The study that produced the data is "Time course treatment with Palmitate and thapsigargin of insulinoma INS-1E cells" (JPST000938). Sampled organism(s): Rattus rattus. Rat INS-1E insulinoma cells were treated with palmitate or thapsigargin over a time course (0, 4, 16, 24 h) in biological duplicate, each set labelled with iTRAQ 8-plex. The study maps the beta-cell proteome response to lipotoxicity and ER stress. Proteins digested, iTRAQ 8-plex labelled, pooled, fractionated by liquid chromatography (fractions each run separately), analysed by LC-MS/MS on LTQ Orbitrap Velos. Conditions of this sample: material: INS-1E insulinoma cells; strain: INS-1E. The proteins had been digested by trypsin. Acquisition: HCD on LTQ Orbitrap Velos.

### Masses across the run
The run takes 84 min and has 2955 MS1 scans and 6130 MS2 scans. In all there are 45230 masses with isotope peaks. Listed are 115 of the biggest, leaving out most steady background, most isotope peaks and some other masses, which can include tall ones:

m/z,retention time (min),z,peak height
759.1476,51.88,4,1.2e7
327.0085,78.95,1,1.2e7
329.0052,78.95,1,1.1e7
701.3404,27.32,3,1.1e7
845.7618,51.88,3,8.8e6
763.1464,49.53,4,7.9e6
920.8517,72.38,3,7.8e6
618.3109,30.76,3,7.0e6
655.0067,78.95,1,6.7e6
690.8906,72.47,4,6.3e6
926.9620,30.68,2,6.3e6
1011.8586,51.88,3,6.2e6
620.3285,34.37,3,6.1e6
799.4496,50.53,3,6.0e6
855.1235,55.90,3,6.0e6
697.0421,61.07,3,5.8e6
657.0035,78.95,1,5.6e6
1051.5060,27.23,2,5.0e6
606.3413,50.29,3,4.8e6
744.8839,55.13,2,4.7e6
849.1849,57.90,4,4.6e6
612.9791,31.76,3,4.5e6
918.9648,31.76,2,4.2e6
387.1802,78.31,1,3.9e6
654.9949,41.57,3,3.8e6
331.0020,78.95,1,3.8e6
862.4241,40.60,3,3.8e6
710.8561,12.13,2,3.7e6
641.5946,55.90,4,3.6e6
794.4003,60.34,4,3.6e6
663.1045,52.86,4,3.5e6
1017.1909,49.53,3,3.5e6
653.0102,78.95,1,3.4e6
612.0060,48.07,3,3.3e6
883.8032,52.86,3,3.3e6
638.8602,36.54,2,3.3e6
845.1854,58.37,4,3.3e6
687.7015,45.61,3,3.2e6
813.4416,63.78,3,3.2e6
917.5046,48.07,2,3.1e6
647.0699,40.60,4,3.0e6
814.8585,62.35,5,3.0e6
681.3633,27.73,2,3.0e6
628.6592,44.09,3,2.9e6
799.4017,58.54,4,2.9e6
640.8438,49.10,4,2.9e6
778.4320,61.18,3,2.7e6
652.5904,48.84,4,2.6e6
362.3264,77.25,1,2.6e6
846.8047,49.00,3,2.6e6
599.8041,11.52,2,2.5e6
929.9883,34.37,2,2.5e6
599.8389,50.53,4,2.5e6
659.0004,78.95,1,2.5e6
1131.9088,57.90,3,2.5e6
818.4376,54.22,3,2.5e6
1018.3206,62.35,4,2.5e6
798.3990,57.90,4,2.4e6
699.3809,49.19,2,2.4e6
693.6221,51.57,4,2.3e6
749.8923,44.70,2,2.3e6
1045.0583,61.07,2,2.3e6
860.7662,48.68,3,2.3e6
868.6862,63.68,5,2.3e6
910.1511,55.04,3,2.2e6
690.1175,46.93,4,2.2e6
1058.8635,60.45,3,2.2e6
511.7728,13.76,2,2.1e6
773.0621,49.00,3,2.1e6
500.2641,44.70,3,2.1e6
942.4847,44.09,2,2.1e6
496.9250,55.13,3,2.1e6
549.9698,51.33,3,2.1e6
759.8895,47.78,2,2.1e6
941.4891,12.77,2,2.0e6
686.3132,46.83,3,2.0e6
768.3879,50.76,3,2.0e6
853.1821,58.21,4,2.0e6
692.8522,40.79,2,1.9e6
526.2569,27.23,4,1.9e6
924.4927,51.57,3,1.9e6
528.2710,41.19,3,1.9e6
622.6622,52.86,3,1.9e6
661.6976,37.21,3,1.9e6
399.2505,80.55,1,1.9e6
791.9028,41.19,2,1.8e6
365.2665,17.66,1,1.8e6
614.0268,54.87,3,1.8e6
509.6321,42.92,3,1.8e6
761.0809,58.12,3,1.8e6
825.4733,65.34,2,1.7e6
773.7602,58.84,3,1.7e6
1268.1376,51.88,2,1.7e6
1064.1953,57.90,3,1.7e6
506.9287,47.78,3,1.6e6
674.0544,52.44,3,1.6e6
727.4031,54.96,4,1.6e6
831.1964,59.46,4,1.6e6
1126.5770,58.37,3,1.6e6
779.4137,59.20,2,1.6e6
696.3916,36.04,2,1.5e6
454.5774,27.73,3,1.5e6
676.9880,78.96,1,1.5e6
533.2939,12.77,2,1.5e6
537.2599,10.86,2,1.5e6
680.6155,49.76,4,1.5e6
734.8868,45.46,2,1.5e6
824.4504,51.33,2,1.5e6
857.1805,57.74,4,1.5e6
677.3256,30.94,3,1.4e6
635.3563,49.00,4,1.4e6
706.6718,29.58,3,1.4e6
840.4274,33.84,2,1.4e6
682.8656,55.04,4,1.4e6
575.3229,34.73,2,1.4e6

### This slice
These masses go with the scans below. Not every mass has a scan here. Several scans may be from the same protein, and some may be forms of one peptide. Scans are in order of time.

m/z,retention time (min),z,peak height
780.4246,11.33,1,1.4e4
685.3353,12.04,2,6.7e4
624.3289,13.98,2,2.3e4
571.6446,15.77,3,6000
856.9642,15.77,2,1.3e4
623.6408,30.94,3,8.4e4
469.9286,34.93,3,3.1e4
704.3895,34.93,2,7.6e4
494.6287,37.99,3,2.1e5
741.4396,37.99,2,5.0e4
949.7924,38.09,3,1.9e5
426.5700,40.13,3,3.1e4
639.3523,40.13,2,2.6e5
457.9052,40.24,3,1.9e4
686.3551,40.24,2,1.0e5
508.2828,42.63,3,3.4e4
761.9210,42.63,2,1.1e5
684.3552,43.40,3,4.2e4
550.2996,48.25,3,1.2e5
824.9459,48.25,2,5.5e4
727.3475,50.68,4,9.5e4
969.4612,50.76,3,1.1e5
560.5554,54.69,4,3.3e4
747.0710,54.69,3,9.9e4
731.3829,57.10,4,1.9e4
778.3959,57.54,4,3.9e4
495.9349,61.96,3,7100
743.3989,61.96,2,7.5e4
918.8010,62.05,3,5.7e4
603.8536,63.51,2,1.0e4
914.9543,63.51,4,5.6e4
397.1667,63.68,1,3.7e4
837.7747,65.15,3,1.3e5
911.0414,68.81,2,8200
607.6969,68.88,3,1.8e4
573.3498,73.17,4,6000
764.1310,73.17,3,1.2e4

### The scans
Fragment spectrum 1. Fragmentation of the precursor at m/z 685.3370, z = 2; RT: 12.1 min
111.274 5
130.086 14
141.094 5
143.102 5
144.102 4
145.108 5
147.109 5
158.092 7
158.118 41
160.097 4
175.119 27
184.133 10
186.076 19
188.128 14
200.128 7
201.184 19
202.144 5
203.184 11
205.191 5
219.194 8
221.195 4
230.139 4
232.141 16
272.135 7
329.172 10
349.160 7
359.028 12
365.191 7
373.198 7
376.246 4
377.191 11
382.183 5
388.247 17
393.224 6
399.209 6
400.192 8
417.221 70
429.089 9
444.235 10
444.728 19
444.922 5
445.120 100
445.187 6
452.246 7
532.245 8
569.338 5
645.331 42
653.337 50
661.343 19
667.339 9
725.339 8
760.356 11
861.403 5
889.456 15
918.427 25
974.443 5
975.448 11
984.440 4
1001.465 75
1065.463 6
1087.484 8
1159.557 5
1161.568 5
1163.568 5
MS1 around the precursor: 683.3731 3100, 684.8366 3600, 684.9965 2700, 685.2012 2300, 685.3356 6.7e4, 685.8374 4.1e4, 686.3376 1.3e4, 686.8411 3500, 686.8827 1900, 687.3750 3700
Proposed sequence: (+304.21)-M(+15.99)GTDIDQNR (almost certain, 99%)
Labelled peaks:
y1-NH3	158.09
y1	175.12
y2-NH3	272.14
y3-H2O	399.21
y3-NH3	400.19
y3	417.22
int(TDID)	445.19
b1	452.25
y4	532.25
y5	645.33
precursor-CH4SO^2+	653.34
b4-CH4SO	661.34
b4	725.34
y6	760.36
y7	861.40
b6-CH4SO	889.46
y8	918.43

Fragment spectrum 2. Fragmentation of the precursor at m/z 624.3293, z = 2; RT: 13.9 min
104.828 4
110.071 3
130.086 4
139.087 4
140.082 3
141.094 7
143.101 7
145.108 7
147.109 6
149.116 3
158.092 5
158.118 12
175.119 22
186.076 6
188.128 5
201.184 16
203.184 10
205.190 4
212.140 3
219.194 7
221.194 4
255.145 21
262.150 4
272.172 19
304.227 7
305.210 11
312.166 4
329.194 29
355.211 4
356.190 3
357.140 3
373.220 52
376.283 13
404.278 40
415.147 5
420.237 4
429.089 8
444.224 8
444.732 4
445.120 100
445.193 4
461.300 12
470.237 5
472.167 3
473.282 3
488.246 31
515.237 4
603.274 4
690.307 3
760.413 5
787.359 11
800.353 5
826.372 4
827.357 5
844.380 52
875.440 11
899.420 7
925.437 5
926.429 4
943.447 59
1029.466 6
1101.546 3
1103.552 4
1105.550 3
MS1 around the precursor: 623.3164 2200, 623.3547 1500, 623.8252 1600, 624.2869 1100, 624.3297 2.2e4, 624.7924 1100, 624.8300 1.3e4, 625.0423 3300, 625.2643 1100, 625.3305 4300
Proposed sequence: (+304.21)-VGPSDDTPR (almost certain, 99%)
Labelled peaks:
y1-NH3	158.09
y1	175.12
y2-NH3	255.15
y2	272.17
whole tag	305.21
y3-H2O	355.21
y3-NH3	356.19
int(GPSD)	357.14
y3	373.22
a1	376.28
b1	404.28
int(PSDD)	415.15
b2	461.30
y4-H2O	470.24
y4	488.25
y5	603.27
y6	690.31
b5	760.41
y7	787.36
y8-H2O	826.37
y8-NH3	827.36
y8	844.38
b6	875.44

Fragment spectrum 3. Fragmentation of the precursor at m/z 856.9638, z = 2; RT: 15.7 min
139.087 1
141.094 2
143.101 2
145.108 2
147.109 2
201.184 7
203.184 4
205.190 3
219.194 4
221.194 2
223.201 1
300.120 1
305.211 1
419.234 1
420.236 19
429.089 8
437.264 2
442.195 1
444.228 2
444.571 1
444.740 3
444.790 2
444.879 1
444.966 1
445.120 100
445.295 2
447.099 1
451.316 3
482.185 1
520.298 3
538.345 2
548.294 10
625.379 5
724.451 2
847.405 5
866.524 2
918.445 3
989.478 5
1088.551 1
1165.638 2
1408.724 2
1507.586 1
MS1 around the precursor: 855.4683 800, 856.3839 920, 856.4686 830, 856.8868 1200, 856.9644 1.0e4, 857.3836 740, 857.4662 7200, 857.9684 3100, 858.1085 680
Proposed sequence: (+304.21)-DQPSDAAVSSK(+304.21) (almost certain, 99%)
Labelled peaks:
int(PSD)	300.12
whole tag	305.21
b1	420.24
int(PSDAA)	442.20
y1	451.32
a2	520.30
y2	538.35
b2	548.29
y3	625.38
y4	724.45
b5	847.41
y6	866.52
b6	918.45
b7	989.48
b8	1088.55
y9	1165.64

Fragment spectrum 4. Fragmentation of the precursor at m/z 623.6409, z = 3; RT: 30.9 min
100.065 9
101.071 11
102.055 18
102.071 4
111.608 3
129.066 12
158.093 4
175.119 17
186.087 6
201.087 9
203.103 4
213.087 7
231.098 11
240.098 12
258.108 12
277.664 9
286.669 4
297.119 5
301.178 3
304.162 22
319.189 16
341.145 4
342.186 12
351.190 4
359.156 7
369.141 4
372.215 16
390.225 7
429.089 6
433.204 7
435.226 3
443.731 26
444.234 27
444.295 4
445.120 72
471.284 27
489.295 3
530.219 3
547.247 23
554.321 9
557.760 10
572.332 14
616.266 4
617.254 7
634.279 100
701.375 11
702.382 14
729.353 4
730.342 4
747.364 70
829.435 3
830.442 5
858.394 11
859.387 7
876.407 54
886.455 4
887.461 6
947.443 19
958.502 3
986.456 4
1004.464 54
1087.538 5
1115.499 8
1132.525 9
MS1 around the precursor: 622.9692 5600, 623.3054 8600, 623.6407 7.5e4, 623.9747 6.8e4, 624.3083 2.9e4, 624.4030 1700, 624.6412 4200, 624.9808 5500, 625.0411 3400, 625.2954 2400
Proposed sequence: none found

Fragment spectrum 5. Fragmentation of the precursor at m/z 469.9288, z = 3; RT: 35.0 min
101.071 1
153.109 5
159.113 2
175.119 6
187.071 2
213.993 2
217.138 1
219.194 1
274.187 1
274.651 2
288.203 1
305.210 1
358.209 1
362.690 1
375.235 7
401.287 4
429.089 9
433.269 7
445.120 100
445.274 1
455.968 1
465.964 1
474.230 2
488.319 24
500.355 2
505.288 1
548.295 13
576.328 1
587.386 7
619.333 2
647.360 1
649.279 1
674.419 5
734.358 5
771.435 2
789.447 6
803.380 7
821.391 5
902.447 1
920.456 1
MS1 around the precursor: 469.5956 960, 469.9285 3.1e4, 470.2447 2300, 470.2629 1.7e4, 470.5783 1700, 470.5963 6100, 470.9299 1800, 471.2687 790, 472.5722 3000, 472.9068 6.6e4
Proposed sequence: (+304.21)-QDADSVITVR (almost certain, 99%)
Labelled peaks:
imm Q	101.07
y1	175.12
int(DA)	187.07
y2	274.19
whole tag	305.21
y3-NH3	358.21
y3	375.24
b1	433.27
y4	488.32
b2	548.30
y5	587.39
b3	619.33
y6	674.42
b4	734.36
y7-H2O	771.44
y7	789.45
b5-H2O	803.38
b5	821.39
b6-H2O	902.45
b6	920.46

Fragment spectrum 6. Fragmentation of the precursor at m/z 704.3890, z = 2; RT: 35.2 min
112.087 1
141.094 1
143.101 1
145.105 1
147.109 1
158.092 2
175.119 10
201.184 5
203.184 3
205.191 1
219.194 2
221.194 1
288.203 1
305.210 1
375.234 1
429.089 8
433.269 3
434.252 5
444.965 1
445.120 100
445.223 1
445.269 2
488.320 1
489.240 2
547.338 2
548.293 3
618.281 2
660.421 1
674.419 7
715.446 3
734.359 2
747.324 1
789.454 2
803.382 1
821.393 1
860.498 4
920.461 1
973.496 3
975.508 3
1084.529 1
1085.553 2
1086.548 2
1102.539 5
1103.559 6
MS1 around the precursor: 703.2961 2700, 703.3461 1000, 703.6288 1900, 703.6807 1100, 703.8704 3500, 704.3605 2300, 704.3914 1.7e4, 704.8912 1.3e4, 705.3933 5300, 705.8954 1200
Same neutral mass as scan 5, at another charge and at about the same time. The peaks in common include scan 5's b4, b5, b6, y1, y3, y4, y6 and y7.
Proposed sequence: (+304.21)-QDADSVITVR (almost certain, 99%)
Labelled peaks:
imm R-NH3	112.09
y1-NH3	158.09
y1	175.12
whole tag	305.21
y3	375.23
b1	433.27
y4	488.32
b2	548.29
y6	674.42
b4	734.36
y7	789.45
b5-H2O	803.38
b5	821.39
b6	920.46
y9	975.51

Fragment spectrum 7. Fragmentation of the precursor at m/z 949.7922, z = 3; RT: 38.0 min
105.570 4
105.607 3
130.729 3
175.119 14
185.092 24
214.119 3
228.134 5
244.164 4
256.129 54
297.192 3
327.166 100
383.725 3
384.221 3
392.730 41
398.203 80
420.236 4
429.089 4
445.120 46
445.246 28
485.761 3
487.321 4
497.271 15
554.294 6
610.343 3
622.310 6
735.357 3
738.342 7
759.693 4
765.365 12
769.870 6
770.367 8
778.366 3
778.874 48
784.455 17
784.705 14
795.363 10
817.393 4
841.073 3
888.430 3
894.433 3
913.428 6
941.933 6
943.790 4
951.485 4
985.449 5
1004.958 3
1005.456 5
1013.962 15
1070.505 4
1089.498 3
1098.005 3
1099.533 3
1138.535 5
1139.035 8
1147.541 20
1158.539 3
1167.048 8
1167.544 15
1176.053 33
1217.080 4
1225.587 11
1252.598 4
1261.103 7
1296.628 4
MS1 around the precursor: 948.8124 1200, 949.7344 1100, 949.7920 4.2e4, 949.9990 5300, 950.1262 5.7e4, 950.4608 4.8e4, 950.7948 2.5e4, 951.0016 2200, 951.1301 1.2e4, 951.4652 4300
Proposed sequence: (+42.01)-AAAAAVGPGLGSGPGDSPEGSEADAPERRR (almost certain, 99%)
Labelled peaks:
y1	175.12
b2	185.09
int(AAA)	214.12
a3	228.13
y3^2+	244.16
b3	256.13
b4	327.17
y6-H2O^2+	383.73
y6-NH3^2+	384.22
y6^2+	392.73
b5	398.20
y8^2+	485.76
y3	487.32
b6	497.27
b7	554.29
y11^2+	622.31
y13^2+	735.36
y14-H2O^2+	769.87
y14-NH3^2+	770.37
y14^2+	778.87
y6	784.46
y28^3+	888.43
y17^2+	913.43
y18^2+	941.93
precursor-H2O^3+	943.79
y19^2+	985.45
y20-H2O^2+	1004.96
y20-NH3^2+	1005.46
y20^2+	1013.96
y21^2+	1070.51
y23-H2O^2+	1138.54
y23-NH3^2+	1139.04
y23^2+	1147.54
y24-H2O^2+	1167.05
y24-NH3^2+	1167.54
y24^2+	1176.05
y25-NH3^2+	1217.08
y25^2+	1225.59
y26-NH3^2+	1252.60
y26^2+	1261.10
y27^2+	1296.63

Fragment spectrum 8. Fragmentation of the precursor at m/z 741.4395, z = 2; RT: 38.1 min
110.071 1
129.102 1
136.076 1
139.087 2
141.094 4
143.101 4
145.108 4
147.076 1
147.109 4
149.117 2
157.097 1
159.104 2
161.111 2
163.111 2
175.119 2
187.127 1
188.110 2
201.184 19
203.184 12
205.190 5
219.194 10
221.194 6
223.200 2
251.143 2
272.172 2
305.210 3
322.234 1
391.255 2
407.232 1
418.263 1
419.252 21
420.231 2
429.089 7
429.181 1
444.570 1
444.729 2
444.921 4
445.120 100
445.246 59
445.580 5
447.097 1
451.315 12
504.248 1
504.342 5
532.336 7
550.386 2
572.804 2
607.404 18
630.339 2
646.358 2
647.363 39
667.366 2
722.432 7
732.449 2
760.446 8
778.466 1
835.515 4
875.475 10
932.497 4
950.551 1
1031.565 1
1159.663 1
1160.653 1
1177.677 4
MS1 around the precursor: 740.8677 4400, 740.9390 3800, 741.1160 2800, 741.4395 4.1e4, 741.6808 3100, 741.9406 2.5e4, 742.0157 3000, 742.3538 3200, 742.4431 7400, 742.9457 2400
Proposed sequence: (+304.21)-NLDIN(+0.98)GVK(+304.21) (almost certain, 99%)
Labelled peaks:
whole tag	305.21
a1	391.26
y5^2+	418.26
b1	419.25
y1	451.32
a2	504.34
b2	532.34
y2	550.39
y3	607.40
b3-NH3	630.34
b3	647.36
y4	722.43
a4	732.45
b4	760.45
y5	835.52
b5	875.48
b6	932.50
y6	950.55
b7	1031.57

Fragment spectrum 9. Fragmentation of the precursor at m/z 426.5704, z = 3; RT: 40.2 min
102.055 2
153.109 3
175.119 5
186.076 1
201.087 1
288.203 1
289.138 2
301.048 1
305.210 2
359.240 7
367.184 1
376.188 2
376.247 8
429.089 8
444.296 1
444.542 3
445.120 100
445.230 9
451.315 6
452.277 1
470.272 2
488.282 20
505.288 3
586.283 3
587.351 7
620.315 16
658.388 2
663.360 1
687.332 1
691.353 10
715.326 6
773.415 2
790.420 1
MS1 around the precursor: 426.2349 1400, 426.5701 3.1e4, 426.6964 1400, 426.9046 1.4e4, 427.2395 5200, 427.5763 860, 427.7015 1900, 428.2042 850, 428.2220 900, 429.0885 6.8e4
Proposed sequence: (+304.21)-AEDAVEAIR (almost certain, 99%)
Labelled peaks:
imm E	102.06
y1	175.12
y2	288.20
whole tag	305.21
y3	359.24
b1	376.25
y4-H2O	470.27
y4	488.28
b2	505.29
y5	587.35
b3	620.32
y6	658.39
a4	663.36
b4	691.35
y7	773.42
b5	790.42

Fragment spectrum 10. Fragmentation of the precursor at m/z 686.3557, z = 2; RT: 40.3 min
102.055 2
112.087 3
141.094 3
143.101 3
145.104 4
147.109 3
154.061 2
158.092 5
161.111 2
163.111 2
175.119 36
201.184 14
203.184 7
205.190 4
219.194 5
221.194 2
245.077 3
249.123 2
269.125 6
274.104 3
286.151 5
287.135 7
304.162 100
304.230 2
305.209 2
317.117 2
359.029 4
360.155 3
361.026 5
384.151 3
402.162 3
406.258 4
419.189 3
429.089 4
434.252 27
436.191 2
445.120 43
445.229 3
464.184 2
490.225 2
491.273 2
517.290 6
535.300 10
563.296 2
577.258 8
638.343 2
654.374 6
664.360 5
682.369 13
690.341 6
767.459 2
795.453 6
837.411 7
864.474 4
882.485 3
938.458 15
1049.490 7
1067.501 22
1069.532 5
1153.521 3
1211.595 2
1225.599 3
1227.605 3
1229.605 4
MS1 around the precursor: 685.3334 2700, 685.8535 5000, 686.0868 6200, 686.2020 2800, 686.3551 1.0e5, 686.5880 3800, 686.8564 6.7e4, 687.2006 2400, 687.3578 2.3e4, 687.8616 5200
Proposed sequence: (+304.21)-ETFLSADER (almost certain, 99%)
Labelled peaks:
imm E	102.06
imm R-NH3	112.09
y1-NH3	158.09
y1	175.12
int(DE)	245.08
int(TF)	249.12
int(SAD)	274.10
y2-H2O	286.15
y2-NH3	287.14
y2	304.16
whole tag	305.21
y3-NH3	402.16
a1	406.26
y3	419.19
b1	434.25
y4	490.23
b2-H2O	517.29
b2	535.30
y5	577.26
a3	654.37
b3-H2O	664.36
b3	682.37
y6	690.34
a4	767.46
b4	795.45
y7	837.41
b5-H2O	864.47
b5	882.49
y8	938.46

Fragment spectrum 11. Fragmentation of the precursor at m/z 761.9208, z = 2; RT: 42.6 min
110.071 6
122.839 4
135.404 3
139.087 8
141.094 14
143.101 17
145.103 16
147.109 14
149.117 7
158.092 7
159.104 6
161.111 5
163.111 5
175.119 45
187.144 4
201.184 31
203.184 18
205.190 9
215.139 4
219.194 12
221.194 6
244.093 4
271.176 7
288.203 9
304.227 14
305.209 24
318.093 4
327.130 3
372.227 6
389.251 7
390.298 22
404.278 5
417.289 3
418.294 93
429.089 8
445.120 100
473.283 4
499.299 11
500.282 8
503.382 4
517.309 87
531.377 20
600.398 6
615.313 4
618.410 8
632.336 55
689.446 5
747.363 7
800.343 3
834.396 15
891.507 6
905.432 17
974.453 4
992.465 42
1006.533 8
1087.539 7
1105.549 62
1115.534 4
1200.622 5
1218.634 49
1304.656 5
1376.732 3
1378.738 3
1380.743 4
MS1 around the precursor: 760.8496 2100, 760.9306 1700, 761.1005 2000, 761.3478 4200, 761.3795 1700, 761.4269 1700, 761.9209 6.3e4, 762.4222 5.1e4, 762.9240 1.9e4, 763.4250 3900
Proposed sequence: (+304.21)-ILSASDDQTIR (almost certain, 99%)
Labelled peaks:
y1-NH3	158.09
y1	175.12
int(TI-CO)	187.14
int(TI)	215.14
int(DQ)	244.09
y2-NH3	271.18
y2	288.20
whole tag	305.21
int(SDD)	318.09
y3-NH3	372.23
y3	389.25
a1	390.30
b1	418.29
y4-H2O	499.30
y4-NH3	500.28
a2	503.38
y4	517.31
b2	531.38
b3-H2O	600.40
y5-NH3	615.31
b3	618.41
y5	632.34
b4	689.45
y6	747.36
y7	834.40
b6	891.51
y8	905.43
y9-H2O	974.45
y9	992.47
b7	1006.53
y10-H2O	1087.54
y10	1105.55

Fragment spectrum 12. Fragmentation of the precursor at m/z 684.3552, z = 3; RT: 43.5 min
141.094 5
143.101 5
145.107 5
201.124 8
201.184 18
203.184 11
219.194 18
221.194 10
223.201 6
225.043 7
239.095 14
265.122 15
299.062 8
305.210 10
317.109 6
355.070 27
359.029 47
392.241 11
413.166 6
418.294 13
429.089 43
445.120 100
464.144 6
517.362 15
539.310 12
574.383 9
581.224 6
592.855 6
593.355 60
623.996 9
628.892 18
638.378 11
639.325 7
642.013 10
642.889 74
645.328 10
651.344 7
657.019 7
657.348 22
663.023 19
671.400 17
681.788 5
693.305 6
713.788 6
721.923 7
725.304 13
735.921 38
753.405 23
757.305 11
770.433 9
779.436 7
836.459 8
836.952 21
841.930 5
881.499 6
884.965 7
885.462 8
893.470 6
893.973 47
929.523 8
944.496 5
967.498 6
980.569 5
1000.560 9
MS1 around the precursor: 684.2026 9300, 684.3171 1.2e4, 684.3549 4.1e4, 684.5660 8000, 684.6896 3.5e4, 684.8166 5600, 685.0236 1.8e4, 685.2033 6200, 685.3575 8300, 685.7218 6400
Proposed sequence: (+304.21)-SFVDK(+304.21)VGESN(+0.98)NM(+15.99)V (about even, 50%) or (+304.21)-SFVDK(+304.21)VGESNN(+0.98)M(+15.99)V (about even, 45%)
Same sequence; the site is what is uncertain.
Labelled peaks (best match):
y2-CH4SO	201.12
y2	265.12
whole tag	305.21
int(SN(+0.98)N)	317.11
b1	392.24
int(SN(+0.98)NM(+15.99))	464.14
b2	539.31
y5	581.22
b5^2+	593.36
b3	638.38
b6^2+	642.89
precursor-CH4SO^3+	663.02
b7^2+	671.40
b8^2+	735.92
b4	753.41
b9-H2O^2+	770.43
b9^2+	779.44
b10^2+	836.95
b11-H2O^2+	884.97
b11-NH3^2+	885.46
b11^2+	893.97
b12^2+	967.50

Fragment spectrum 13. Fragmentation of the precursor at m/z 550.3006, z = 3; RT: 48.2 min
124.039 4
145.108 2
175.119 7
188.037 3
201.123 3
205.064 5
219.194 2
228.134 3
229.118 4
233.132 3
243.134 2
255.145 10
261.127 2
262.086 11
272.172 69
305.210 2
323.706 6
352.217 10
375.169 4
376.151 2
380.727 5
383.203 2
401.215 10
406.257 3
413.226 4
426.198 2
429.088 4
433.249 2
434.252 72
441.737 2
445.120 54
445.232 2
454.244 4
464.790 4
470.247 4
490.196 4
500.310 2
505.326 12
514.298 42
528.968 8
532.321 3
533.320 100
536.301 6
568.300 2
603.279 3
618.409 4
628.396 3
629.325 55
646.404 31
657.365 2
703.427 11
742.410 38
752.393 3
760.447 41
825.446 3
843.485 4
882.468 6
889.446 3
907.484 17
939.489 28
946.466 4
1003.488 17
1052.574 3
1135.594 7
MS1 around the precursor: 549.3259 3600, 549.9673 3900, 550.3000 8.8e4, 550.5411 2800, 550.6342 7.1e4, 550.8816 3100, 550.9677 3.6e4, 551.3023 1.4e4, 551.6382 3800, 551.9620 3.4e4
Proposed sequence: (+304.21)-EVIGGM(+15.99)LDLEPR (almost certain, 99%)
Labelled peaks:
y1	175.12
int(LD-CO)	201.12
int(GM(+15.99))	205.06
int(IGG)	228.13
int(LD)	229.12
int(M(+15.99)L-CO)	233.13
int(LE)	243.13
y2-NH3	255.15
int(M(+15.99)L)	261.13
int(GGM(+15.99))	262.09
y2	272.17
whole tag	305.21
int(IGGM(+15.99))	375.17
int(M(+15.99)LD)	376.15
y3-H2O	383.20
y3	401.22
a1	406.26
b1	434.25
a2	505.33
y4	514.30
precursor-CH4SO^3+	528.97
b2	533.32
a3	618.41
b3-H2O	628.40
y5	629.33
b3	646.40
b4	703.43
y6	742.41
b5	760.45
y7-CH4SO	825.45
b6-CH4SO	843.49
y8-CH4SO	882.47
y7	889.45
b6	907.48
y9-CH4SO	939.49
y8	946.47
y9	1003.49
y10-CH4SO	1052.57
b8	1135.59

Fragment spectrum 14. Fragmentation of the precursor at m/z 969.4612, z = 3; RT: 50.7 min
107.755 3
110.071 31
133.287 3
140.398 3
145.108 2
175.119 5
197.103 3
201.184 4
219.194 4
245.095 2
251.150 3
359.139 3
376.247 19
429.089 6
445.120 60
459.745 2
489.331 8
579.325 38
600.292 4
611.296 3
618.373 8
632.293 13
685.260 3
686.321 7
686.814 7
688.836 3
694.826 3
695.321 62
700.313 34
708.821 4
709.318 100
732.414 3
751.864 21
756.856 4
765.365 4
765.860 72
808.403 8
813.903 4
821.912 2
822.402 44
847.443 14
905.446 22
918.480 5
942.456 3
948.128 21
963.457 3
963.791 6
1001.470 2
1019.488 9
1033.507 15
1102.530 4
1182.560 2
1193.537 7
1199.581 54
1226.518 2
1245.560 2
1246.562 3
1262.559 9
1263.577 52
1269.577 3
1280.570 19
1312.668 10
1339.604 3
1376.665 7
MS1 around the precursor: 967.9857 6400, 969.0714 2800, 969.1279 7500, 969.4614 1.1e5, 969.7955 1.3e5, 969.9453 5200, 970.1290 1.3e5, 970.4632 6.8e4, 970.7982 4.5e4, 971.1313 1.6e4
Proposed sequence: (+304.21)-ALENDADC(+57.02)SHLLPM(+15.99)NPNDGSLFR (almost certain, 99%)
Labelled peaks:
imm H	110.07
y1	175.12
int(PM(+15.99))	245.10
int(HL)	251.15
int(PM(+15.99)N)	359.14
b1	376.25
b2	489.33
y5	579.33
y11-CH4SO^2+	600.29
b3	618.37
y11^2+	632.29
int(PM(+15.99)NPND)	685.26
y12^2+	688.84
b10-H2O^2+	700.31
b10^2+	709.32
b4	732.41
b11-H2O^2+	756.86
b11^2+	765.86
y7	808.40
y14^2+	813.90
b12^2+	822.40
b5	847.44
y8	905.45
b6	918.48
precursor-CH4SO^3+	948.13
precursor-H2O^3+	963.46
precursor-NH3^3+	963.79
b15^2+	1001.47
y9	1019.49
b7	1033.51
y10-CH4SO	1102.53
b8	1193.54
y11-CH4SO	1199.58
y11-H2O	1245.56
y11-NH3	1246.56
b9-H2O	1262.56
y11	1263.58
b9	1280.57
y12-CH4SO	1312.67
y12	1376.67

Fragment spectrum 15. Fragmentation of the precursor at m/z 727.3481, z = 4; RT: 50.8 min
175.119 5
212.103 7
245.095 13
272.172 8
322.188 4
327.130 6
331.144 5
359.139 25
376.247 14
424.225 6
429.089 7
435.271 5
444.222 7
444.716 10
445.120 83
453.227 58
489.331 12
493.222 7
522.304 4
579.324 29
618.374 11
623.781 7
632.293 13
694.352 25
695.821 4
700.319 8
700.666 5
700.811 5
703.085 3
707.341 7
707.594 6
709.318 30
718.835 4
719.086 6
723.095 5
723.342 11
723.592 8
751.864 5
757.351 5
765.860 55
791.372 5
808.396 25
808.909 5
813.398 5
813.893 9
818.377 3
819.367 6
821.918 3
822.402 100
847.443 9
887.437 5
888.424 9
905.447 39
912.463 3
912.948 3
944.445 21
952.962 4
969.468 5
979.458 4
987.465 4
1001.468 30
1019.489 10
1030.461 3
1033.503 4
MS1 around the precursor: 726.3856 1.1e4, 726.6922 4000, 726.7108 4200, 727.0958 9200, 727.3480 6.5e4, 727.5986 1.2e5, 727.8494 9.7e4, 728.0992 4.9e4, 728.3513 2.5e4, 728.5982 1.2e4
The same neutral mass as scan 14, in a different charge state and at about the same time. Recurring here: that scan's b12^2+, b15^2+, y1, y5, y7, y8, y9 and y11^2+.
Proposed sequence: (+304.21)-ALENDADC(+57.02)SHLLPM(+15.99)NPNDGSLFR (almost certain, 99%)
Labelled peaks:
y1	175.12
int(NP)	212.10
int(PM(+15.99))	245.10
y2	322.19
int(PND)	327.13
int(PM(+15.99)N)	359.14
b1	376.25
y3	435.27
y8-H2O^2+	444.22
y8-NH3^2+	444.72
y8^2+	453.23
b2	489.33
y4	522.30
y5	579.32
b3	618.37
y11-NH3^2+	623.78
y11^2+	632.29
y6	694.35
b10-H2O^2+	700.32
b10-NH3^2+	700.81
b10^2+	709.32
precursor-NH3^4+	723.10
precursor-NH3^4+ isotope	723.34
precursor-NH3^4+ 2nd isotope	723.59
b11-NH3^2+	757.35
b11^2+	765.86
y7-NH3	791.37
y7	808.40
b12-H2O^2+	813.40
b12-H2O^2+ isotope	813.89
b12^2+	822.40
b5	847.44
y8-H2O	887.44
y8-NH3	888.42
y8	905.45
b14^2+	944.45
precursor^3+	969.47
b15^2+	1001.47
y9	1019.49
y18^2+	1030.46
b7	1033.50

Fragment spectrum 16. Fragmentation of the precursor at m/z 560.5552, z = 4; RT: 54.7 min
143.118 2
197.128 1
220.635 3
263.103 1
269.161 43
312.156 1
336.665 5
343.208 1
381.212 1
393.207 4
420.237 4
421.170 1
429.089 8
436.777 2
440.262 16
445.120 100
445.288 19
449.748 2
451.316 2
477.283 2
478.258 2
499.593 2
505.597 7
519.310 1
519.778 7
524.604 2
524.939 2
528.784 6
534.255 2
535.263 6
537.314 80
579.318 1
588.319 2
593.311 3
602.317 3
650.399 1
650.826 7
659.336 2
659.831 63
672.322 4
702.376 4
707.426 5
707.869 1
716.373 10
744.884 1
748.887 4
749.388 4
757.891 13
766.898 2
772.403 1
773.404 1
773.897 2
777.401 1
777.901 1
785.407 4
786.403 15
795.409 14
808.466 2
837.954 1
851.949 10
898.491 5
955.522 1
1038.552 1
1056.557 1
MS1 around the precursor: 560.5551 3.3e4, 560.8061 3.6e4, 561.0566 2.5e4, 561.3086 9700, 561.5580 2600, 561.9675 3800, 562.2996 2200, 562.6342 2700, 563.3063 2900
Proposed sequence: (+304.21)-DN(+0.98)HLLGTFDLTGIPPAPR (almost certain, 99%)
Labelled peaks:
y4^2+	220.64
int(FD)	263.10
y5^2+	269.16
b3^2+	336.67
y3	343.21
b4^2+	393.21
b1	420.24
int(GTFD)	421.17
y4	440.26
b5^2+	449.75
b6^2+	478.26
b7-H2O^2+	519.78
b7^2+	528.78
b2	535.26
y5	537.31
b8-H2O^2+	593.31
b8^2+	602.32
y6	650.40
b9-H2O^2+	650.83
b9^2+	659.83
b3	672.32
y7	707.43
b10-NH3^2+	707.87
b10^2+	716.37
b11-H2O^2+	757.89
b11^2+	766.90
b4	785.41
b12-H2O^2+	786.40
b12^2+	795.41
y8	808.47
b13^2+	851.95
b5	898.49
b6	955.52
b7-H2O	1038.55
b7	1056.56

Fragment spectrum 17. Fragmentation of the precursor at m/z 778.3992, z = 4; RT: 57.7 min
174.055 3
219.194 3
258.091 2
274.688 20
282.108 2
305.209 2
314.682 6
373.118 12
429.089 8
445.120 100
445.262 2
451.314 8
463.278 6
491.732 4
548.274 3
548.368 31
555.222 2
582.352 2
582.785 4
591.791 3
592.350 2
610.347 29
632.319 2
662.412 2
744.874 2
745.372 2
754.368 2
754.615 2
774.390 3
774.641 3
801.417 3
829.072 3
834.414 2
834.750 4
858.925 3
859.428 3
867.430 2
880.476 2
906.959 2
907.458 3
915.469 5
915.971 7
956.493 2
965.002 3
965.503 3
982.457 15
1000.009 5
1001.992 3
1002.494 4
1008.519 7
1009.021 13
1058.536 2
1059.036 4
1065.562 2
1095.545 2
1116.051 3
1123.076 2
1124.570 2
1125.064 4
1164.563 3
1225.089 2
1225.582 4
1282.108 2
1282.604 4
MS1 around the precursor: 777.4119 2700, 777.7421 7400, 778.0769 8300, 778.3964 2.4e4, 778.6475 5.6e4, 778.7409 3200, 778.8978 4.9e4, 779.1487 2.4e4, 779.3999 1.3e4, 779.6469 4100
Proposed sequence: (+304.21)-GTFPC(+57.02)DISVLDIHQDLDW(+31.99)NPK(+304.21) (highly likely, 90%)
Labelled peaks:
int(PC(+57.02))	258.09
y2^2+	274.69
whole tag	305.21
int(PC(+57.02)D)	373.12
b2-H2O	445.26
y1	451.31
b2	463.28
y2	548.37
a3	582.35
b3	610.35
y3	662.41
y9^2+	744.87
y9^2+ isotope	745.37
y10^2+	801.42
y18^3+	834.41
y18^3+ isotope	834.75
y11^2+	858.93
y11^2+ isotope	859.43
b5	867.43
y4	880.48
y12-NH3^2+	906.96
y12-NH3^2+ isotope	907.46
y12^2+	915.47
y12^2+ isotope	915.97
y13-NH3^2+	956.49
y13^2+	965.00
y13^2+ isotope	965.50
b6	982.46
y14-NH3^2+	1000.01
b15^2+	1001.99
b15^2+ isotope	1002.49
y14^2+	1008.52
y14^2+ isotope	1009.02
b16^2+	1058.54
b16^2+ isotope	1059.04
b7	1095.55
b17^2+	1116.05
b8-H2O	1164.56
b18^2+	1225.09
b18^2+ isotope	1225.58
b19^2+	1282.11
b19^2+ isotope	1282.60

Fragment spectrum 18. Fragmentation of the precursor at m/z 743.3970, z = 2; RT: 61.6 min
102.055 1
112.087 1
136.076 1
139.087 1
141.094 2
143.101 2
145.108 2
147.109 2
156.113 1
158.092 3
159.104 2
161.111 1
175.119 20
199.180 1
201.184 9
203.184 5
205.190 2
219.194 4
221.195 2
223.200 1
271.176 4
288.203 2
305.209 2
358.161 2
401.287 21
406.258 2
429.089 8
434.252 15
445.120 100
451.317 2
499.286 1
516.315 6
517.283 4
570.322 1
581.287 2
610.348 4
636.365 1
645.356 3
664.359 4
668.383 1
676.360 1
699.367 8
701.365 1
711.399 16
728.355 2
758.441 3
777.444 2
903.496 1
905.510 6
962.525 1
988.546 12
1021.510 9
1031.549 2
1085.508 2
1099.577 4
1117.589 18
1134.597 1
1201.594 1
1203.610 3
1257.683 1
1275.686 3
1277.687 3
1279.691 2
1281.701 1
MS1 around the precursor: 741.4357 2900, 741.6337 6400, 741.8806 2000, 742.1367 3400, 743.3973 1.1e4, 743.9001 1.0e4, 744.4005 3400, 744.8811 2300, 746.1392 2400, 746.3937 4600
Proposed sequence: (+304.21)-EM(+15.99)FLEDILR (almost certain, 99%)
Labelled peaks:
imm E	102.06
imm R-NH3	112.09
y1-NH3	158.09
y1	175.12
y2-NH3	271.18
y2	288.20
whole tag	305.21
int(LED)	358.16
y3	401.29
a1	406.26
b1	434.25
y4-NH3	499.29
y4	516.32
b2	581.29
y5	645.36
b3-CH4SO	664.36
precursor-CH4SO^2+	711.40
b3	728.36
y6	758.44
b4-CH4SO	777.44
y7	905.51
y8-CH4SO	988.55
b6-CH4SO	1021.51
b6	1085.51
b7-CH4SO	1134.60

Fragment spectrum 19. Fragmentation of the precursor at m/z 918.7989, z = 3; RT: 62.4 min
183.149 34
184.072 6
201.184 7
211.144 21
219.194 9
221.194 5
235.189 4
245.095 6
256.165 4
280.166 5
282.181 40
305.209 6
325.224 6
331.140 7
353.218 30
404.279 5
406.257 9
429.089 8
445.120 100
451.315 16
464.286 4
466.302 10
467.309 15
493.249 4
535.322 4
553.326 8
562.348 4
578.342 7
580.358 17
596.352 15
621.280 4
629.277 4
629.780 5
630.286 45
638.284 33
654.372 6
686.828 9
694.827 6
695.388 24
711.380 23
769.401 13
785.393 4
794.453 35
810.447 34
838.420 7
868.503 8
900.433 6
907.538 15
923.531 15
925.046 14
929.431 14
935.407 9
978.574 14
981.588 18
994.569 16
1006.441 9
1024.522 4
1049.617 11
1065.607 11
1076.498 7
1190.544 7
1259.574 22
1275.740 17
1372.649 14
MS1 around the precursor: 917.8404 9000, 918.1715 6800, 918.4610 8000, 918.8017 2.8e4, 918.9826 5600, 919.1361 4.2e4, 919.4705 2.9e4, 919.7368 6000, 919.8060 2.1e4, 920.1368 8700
Proposed sequence: unidentified

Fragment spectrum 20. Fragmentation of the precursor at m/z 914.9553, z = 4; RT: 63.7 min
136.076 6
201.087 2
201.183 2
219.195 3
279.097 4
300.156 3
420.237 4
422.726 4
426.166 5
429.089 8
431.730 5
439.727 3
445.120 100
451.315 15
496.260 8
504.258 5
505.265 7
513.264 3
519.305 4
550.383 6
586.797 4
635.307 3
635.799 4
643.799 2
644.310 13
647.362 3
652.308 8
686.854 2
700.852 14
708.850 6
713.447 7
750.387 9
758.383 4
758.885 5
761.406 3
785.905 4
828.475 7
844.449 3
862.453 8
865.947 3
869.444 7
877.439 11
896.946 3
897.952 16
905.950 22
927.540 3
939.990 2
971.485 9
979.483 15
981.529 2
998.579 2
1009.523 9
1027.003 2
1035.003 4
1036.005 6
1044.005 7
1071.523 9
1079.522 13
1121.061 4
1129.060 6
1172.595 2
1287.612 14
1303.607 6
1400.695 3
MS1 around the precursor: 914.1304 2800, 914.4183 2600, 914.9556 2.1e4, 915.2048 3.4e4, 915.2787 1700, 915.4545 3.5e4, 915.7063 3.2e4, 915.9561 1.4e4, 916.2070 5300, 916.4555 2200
Proposed sequence: (+304.21)-DVQNTFYDIVAEFGPM(+31.99)EHTQAVDYVK(+304.21) (more likely than not, 80%)
Labelled peaks:
imm Y	136.08
int(VAE)	300.16
b1	420.24
int(FYD)	426.17
y1	451.32
b2	519.31
y2	550.38
b3	647.36
y3	713.45
b4	761.41
y4	828.48
b5-H2O	844.45
b5	862.45
y12^2+	877.44
y13-H2O^2+	896.95
y13^2+	905.95
y5	927.54
y14^2+	979.48
a6	981.53
y6	998.58
b6	1009.52
y15-H2O^2+	1035.00
y15^2+	1044.01
y16^2+	1079.52
y17^2+	1129.06
b7	1172.60
b8	1287.61
b9	1400.70

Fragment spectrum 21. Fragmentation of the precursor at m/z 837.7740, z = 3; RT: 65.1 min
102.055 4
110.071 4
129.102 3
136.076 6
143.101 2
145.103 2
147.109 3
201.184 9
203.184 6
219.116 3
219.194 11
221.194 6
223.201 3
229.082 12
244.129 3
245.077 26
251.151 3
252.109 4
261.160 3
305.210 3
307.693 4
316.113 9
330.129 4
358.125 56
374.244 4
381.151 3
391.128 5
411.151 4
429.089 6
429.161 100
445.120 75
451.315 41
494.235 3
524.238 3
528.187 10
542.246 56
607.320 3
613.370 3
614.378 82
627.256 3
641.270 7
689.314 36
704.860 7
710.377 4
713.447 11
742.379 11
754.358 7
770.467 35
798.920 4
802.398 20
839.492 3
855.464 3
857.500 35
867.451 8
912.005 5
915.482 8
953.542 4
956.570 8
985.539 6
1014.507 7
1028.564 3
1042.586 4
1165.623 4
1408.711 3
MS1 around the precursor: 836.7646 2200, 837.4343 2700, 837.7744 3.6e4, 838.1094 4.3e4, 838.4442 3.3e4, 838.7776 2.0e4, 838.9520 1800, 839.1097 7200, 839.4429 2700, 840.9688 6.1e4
Proposed sequence: (+42.01)-ADEALFLLLHNEM(+15.99)VSGVYK(+304.21) (almost certain, 99%)
Labelled peaks:
imm E	102.06
imm H	110.07
imm Y	136.08
b2	229.08
int(VSG)	244.13
int(DE)	245.08
int(LH)	251.15
int(HN)	252.11
int(LF)	261.16
whole tag	305.21
y2^2+	307.69
int(DEA)	316.11
a3	330.13
b3	358.13
int(LFL)	374.24
int(HNE)	381.15
int(NEM(+15.99))	391.13
b4-H2O	411.15
b4	429.16
y1	451.32
int(LHNE)	494.24
b5-H2O	524.24
int(HNEM(+15.99))	528.19
b5	542.25
y2	614.38
b6	689.31
b12^2+	704.86
y10-CH4SO^2+	710.38
y3	713.45
y10^2+	742.38
y4	770.47
y11^2+	798.92
b7	802.40
y5-H2O	839.49
y12^2+	855.46
y5	857.50
y13^2+	912.01
b8	915.48
y14-CH4SO^2+	953.54
y6	956.57
y14^2+	985.54
b9	1028.56
b10	1165.62
b12	1408.71

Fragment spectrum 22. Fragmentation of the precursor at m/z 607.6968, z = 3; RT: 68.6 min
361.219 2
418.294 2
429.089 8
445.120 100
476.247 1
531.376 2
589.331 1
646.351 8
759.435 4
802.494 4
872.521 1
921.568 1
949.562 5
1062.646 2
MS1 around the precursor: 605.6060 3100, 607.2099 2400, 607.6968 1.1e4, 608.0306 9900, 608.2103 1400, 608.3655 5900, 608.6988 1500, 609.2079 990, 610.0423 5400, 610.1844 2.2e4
Proposed sequence: (+304.21)-LLVDGFLLGIDVSR (almost certain, 99%)
Labelled peaks:
y3	361.22
b1	418.29
y4	476.25
b2	531.38
y5	589.33
y6	646.35
y7	759.44
b5	802.49
y8	872.52
a6	921.57
b6	949.56
b7	1062.65

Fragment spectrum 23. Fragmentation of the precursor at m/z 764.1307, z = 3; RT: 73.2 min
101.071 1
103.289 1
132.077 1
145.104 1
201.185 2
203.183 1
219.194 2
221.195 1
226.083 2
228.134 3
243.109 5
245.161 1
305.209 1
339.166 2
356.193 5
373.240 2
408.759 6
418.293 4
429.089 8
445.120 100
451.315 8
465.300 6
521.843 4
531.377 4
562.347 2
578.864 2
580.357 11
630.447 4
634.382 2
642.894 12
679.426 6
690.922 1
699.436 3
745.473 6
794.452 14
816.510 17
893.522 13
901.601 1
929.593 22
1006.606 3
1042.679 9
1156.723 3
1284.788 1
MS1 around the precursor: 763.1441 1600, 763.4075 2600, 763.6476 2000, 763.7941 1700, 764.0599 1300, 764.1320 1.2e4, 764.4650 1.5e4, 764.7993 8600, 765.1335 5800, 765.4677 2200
Proposed sequence: (+304.21)-LLVDAILNQLVDVEK(+304.21) (almost certain, 99%)
Labelled peaks:
imm Q	101.07
int(LN)	228.13
int(NQ)	243.11
whole tag	305.21
int(LNQ)	356.19
b1	418.29
y1	451.32
b2	531.38
y2-H2O	562.35
y2	580.36
b3	630.45
y3	679.43
b4	745.47
y4	794.45
b5	816.51
y5	893.52
a6	901.60
b6	929.59
y6	1006.61
b7	1042.68
b8	1156.72
b9	1284.79

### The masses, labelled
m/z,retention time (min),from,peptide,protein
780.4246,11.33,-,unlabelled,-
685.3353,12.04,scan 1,(+304.21)-M(+15.99)GTDIDQNR,Cwf19l2
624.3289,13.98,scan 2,(+304.21)-VGPSDDTPR,Pik3r4
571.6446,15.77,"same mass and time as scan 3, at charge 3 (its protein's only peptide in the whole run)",(+304.21)-DQPSDAAVSSK(+304.21),Mapk9 (rests on one peptide)
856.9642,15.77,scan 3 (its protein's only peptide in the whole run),(+304.21)-DQPSDAAVSSK(+304.21),Mapk9 (rests on one peptide)
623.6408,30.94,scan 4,unlabelled,-
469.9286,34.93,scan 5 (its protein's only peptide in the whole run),(+304.21)-QDADSVITVR,Acbd3 (rests on one peptide)
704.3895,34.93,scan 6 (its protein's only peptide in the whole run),(+304.21)-QDADSVITVR,Acbd3 (rests on one peptide)
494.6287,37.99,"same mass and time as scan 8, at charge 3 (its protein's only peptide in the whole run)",(+304.21)-NLDIN(+0.98)GVK(+304.21),Sltm (rests on one peptide)
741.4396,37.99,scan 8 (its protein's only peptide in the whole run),(+304.21)-NLDIN(+0.98)GVK(+304.21),Sltm (rests on one peptide)
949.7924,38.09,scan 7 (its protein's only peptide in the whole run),(+42.01)-AAAAAVGPGLGSGPGDSPEGSEADAPERRR,Vps51 (rests on one peptide)
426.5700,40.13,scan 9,(+304.21)-AEDAVEAIR,Rbm4b
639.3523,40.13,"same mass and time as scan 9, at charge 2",(+304.21)-AEDAVEAIR,Rbm4b
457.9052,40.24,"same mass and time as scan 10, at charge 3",(+304.21)-ETFLSADER,Pik3r4
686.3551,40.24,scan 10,(+304.21)-ETFLSADER,Pik3r4
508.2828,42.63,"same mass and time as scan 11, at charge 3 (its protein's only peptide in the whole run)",(+304.21)-ILSASDDQTIR,Copa (rests on one peptide)
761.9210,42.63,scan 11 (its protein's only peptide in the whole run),(+304.21)-ILSASDDQTIR,Copa (rests on one peptide)
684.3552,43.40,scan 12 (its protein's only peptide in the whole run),(+304.21)-SFVDK(+304.21)VGESN(+0.98)NM(+15.99)V (site uncertain),Golt1b (rests on one peptide)
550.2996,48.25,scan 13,(+304.21)-EVIGGM(+15.99)LDLEPR,Cwf19l2
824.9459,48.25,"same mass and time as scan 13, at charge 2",(+304.21)-EVIGGM(+15.99)LDLEPR,Cwf19l2
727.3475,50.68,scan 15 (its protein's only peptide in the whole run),(+304.21)-ALENDADC(+57.02)SHLLPM(+15.99)NPNDGSLFR,Pls1 (rests on one peptide)
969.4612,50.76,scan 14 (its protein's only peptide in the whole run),(+304.21)-ALENDADC(+57.02)SHLLPM(+15.99)NPNDGSLFR,Pls1 (rests on one peptide)
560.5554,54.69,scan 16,(+304.21)-DN(+0.98)HLLGTFDLTGIPPAPR,Hspa5
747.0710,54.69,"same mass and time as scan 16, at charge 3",(+304.21)-DN(+0.98)HLLGTFDLTGIPPAPR,Hspa5
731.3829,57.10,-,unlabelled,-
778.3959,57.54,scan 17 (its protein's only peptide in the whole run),(+304.21)-GTFPC(+57.02)DISVLDIHQDLDW(+31.99)NPK(+304.21),Usp47 (rests on one peptide)
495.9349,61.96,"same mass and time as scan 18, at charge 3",(+304.21)-EM(+15.99)FLEDILR,Ythdc2
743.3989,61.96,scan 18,(+304.21)-EM(+15.99)FLEDILR,Ythdc2
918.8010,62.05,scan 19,unlabelled,-
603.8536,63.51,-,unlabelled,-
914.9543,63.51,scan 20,(+304.21)-DVQNTFYDIVAEFGPM(+31.99)EHTQAVDYVK(+304.21) (uncertain),"Por, if the peptide is right"
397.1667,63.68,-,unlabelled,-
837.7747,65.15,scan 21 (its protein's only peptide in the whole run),(+42.01)-ADEALFLLLHNEM(+15.99)VSGVYK(+304.21),Trappc6b (rests on one peptide)
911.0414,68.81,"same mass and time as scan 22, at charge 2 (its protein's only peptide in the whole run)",(+304.21)-LLVDGFLLGIDVSR,Arhgap35 (rests on one peptide)
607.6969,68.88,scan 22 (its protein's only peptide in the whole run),(+304.21)-LLVDGFLLGIDVSR,Arhgap35 (rests on one peptide)
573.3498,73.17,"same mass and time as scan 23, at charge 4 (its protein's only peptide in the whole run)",(+304.21)-LLVDAILNQLVDVEK(+304.21),Ufsp2 (rests on one peptide)
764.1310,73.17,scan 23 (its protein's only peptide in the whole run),(+304.21)-LLVDAILNQLVDVEK(+304.21),Ufsp2 (rests on one peptide)

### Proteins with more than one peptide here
- Scans 1 and 13: 2 peptides of CWF19 like cell cycle control factor 2 (Cwf19l2, A0ABK0M071, Rattus norvegicus). These scans cover residues 634-642 and 874-885 of its 920 residues.
- Scans 2 and 10: 2 peptides of Phosphoinositide 3-kinase regulatory subunit 4 (Pik3r4, P0C0R5, Rattus norvegicus). These scans cover residues 334-342 and 1310-1318 of its 1358 residues.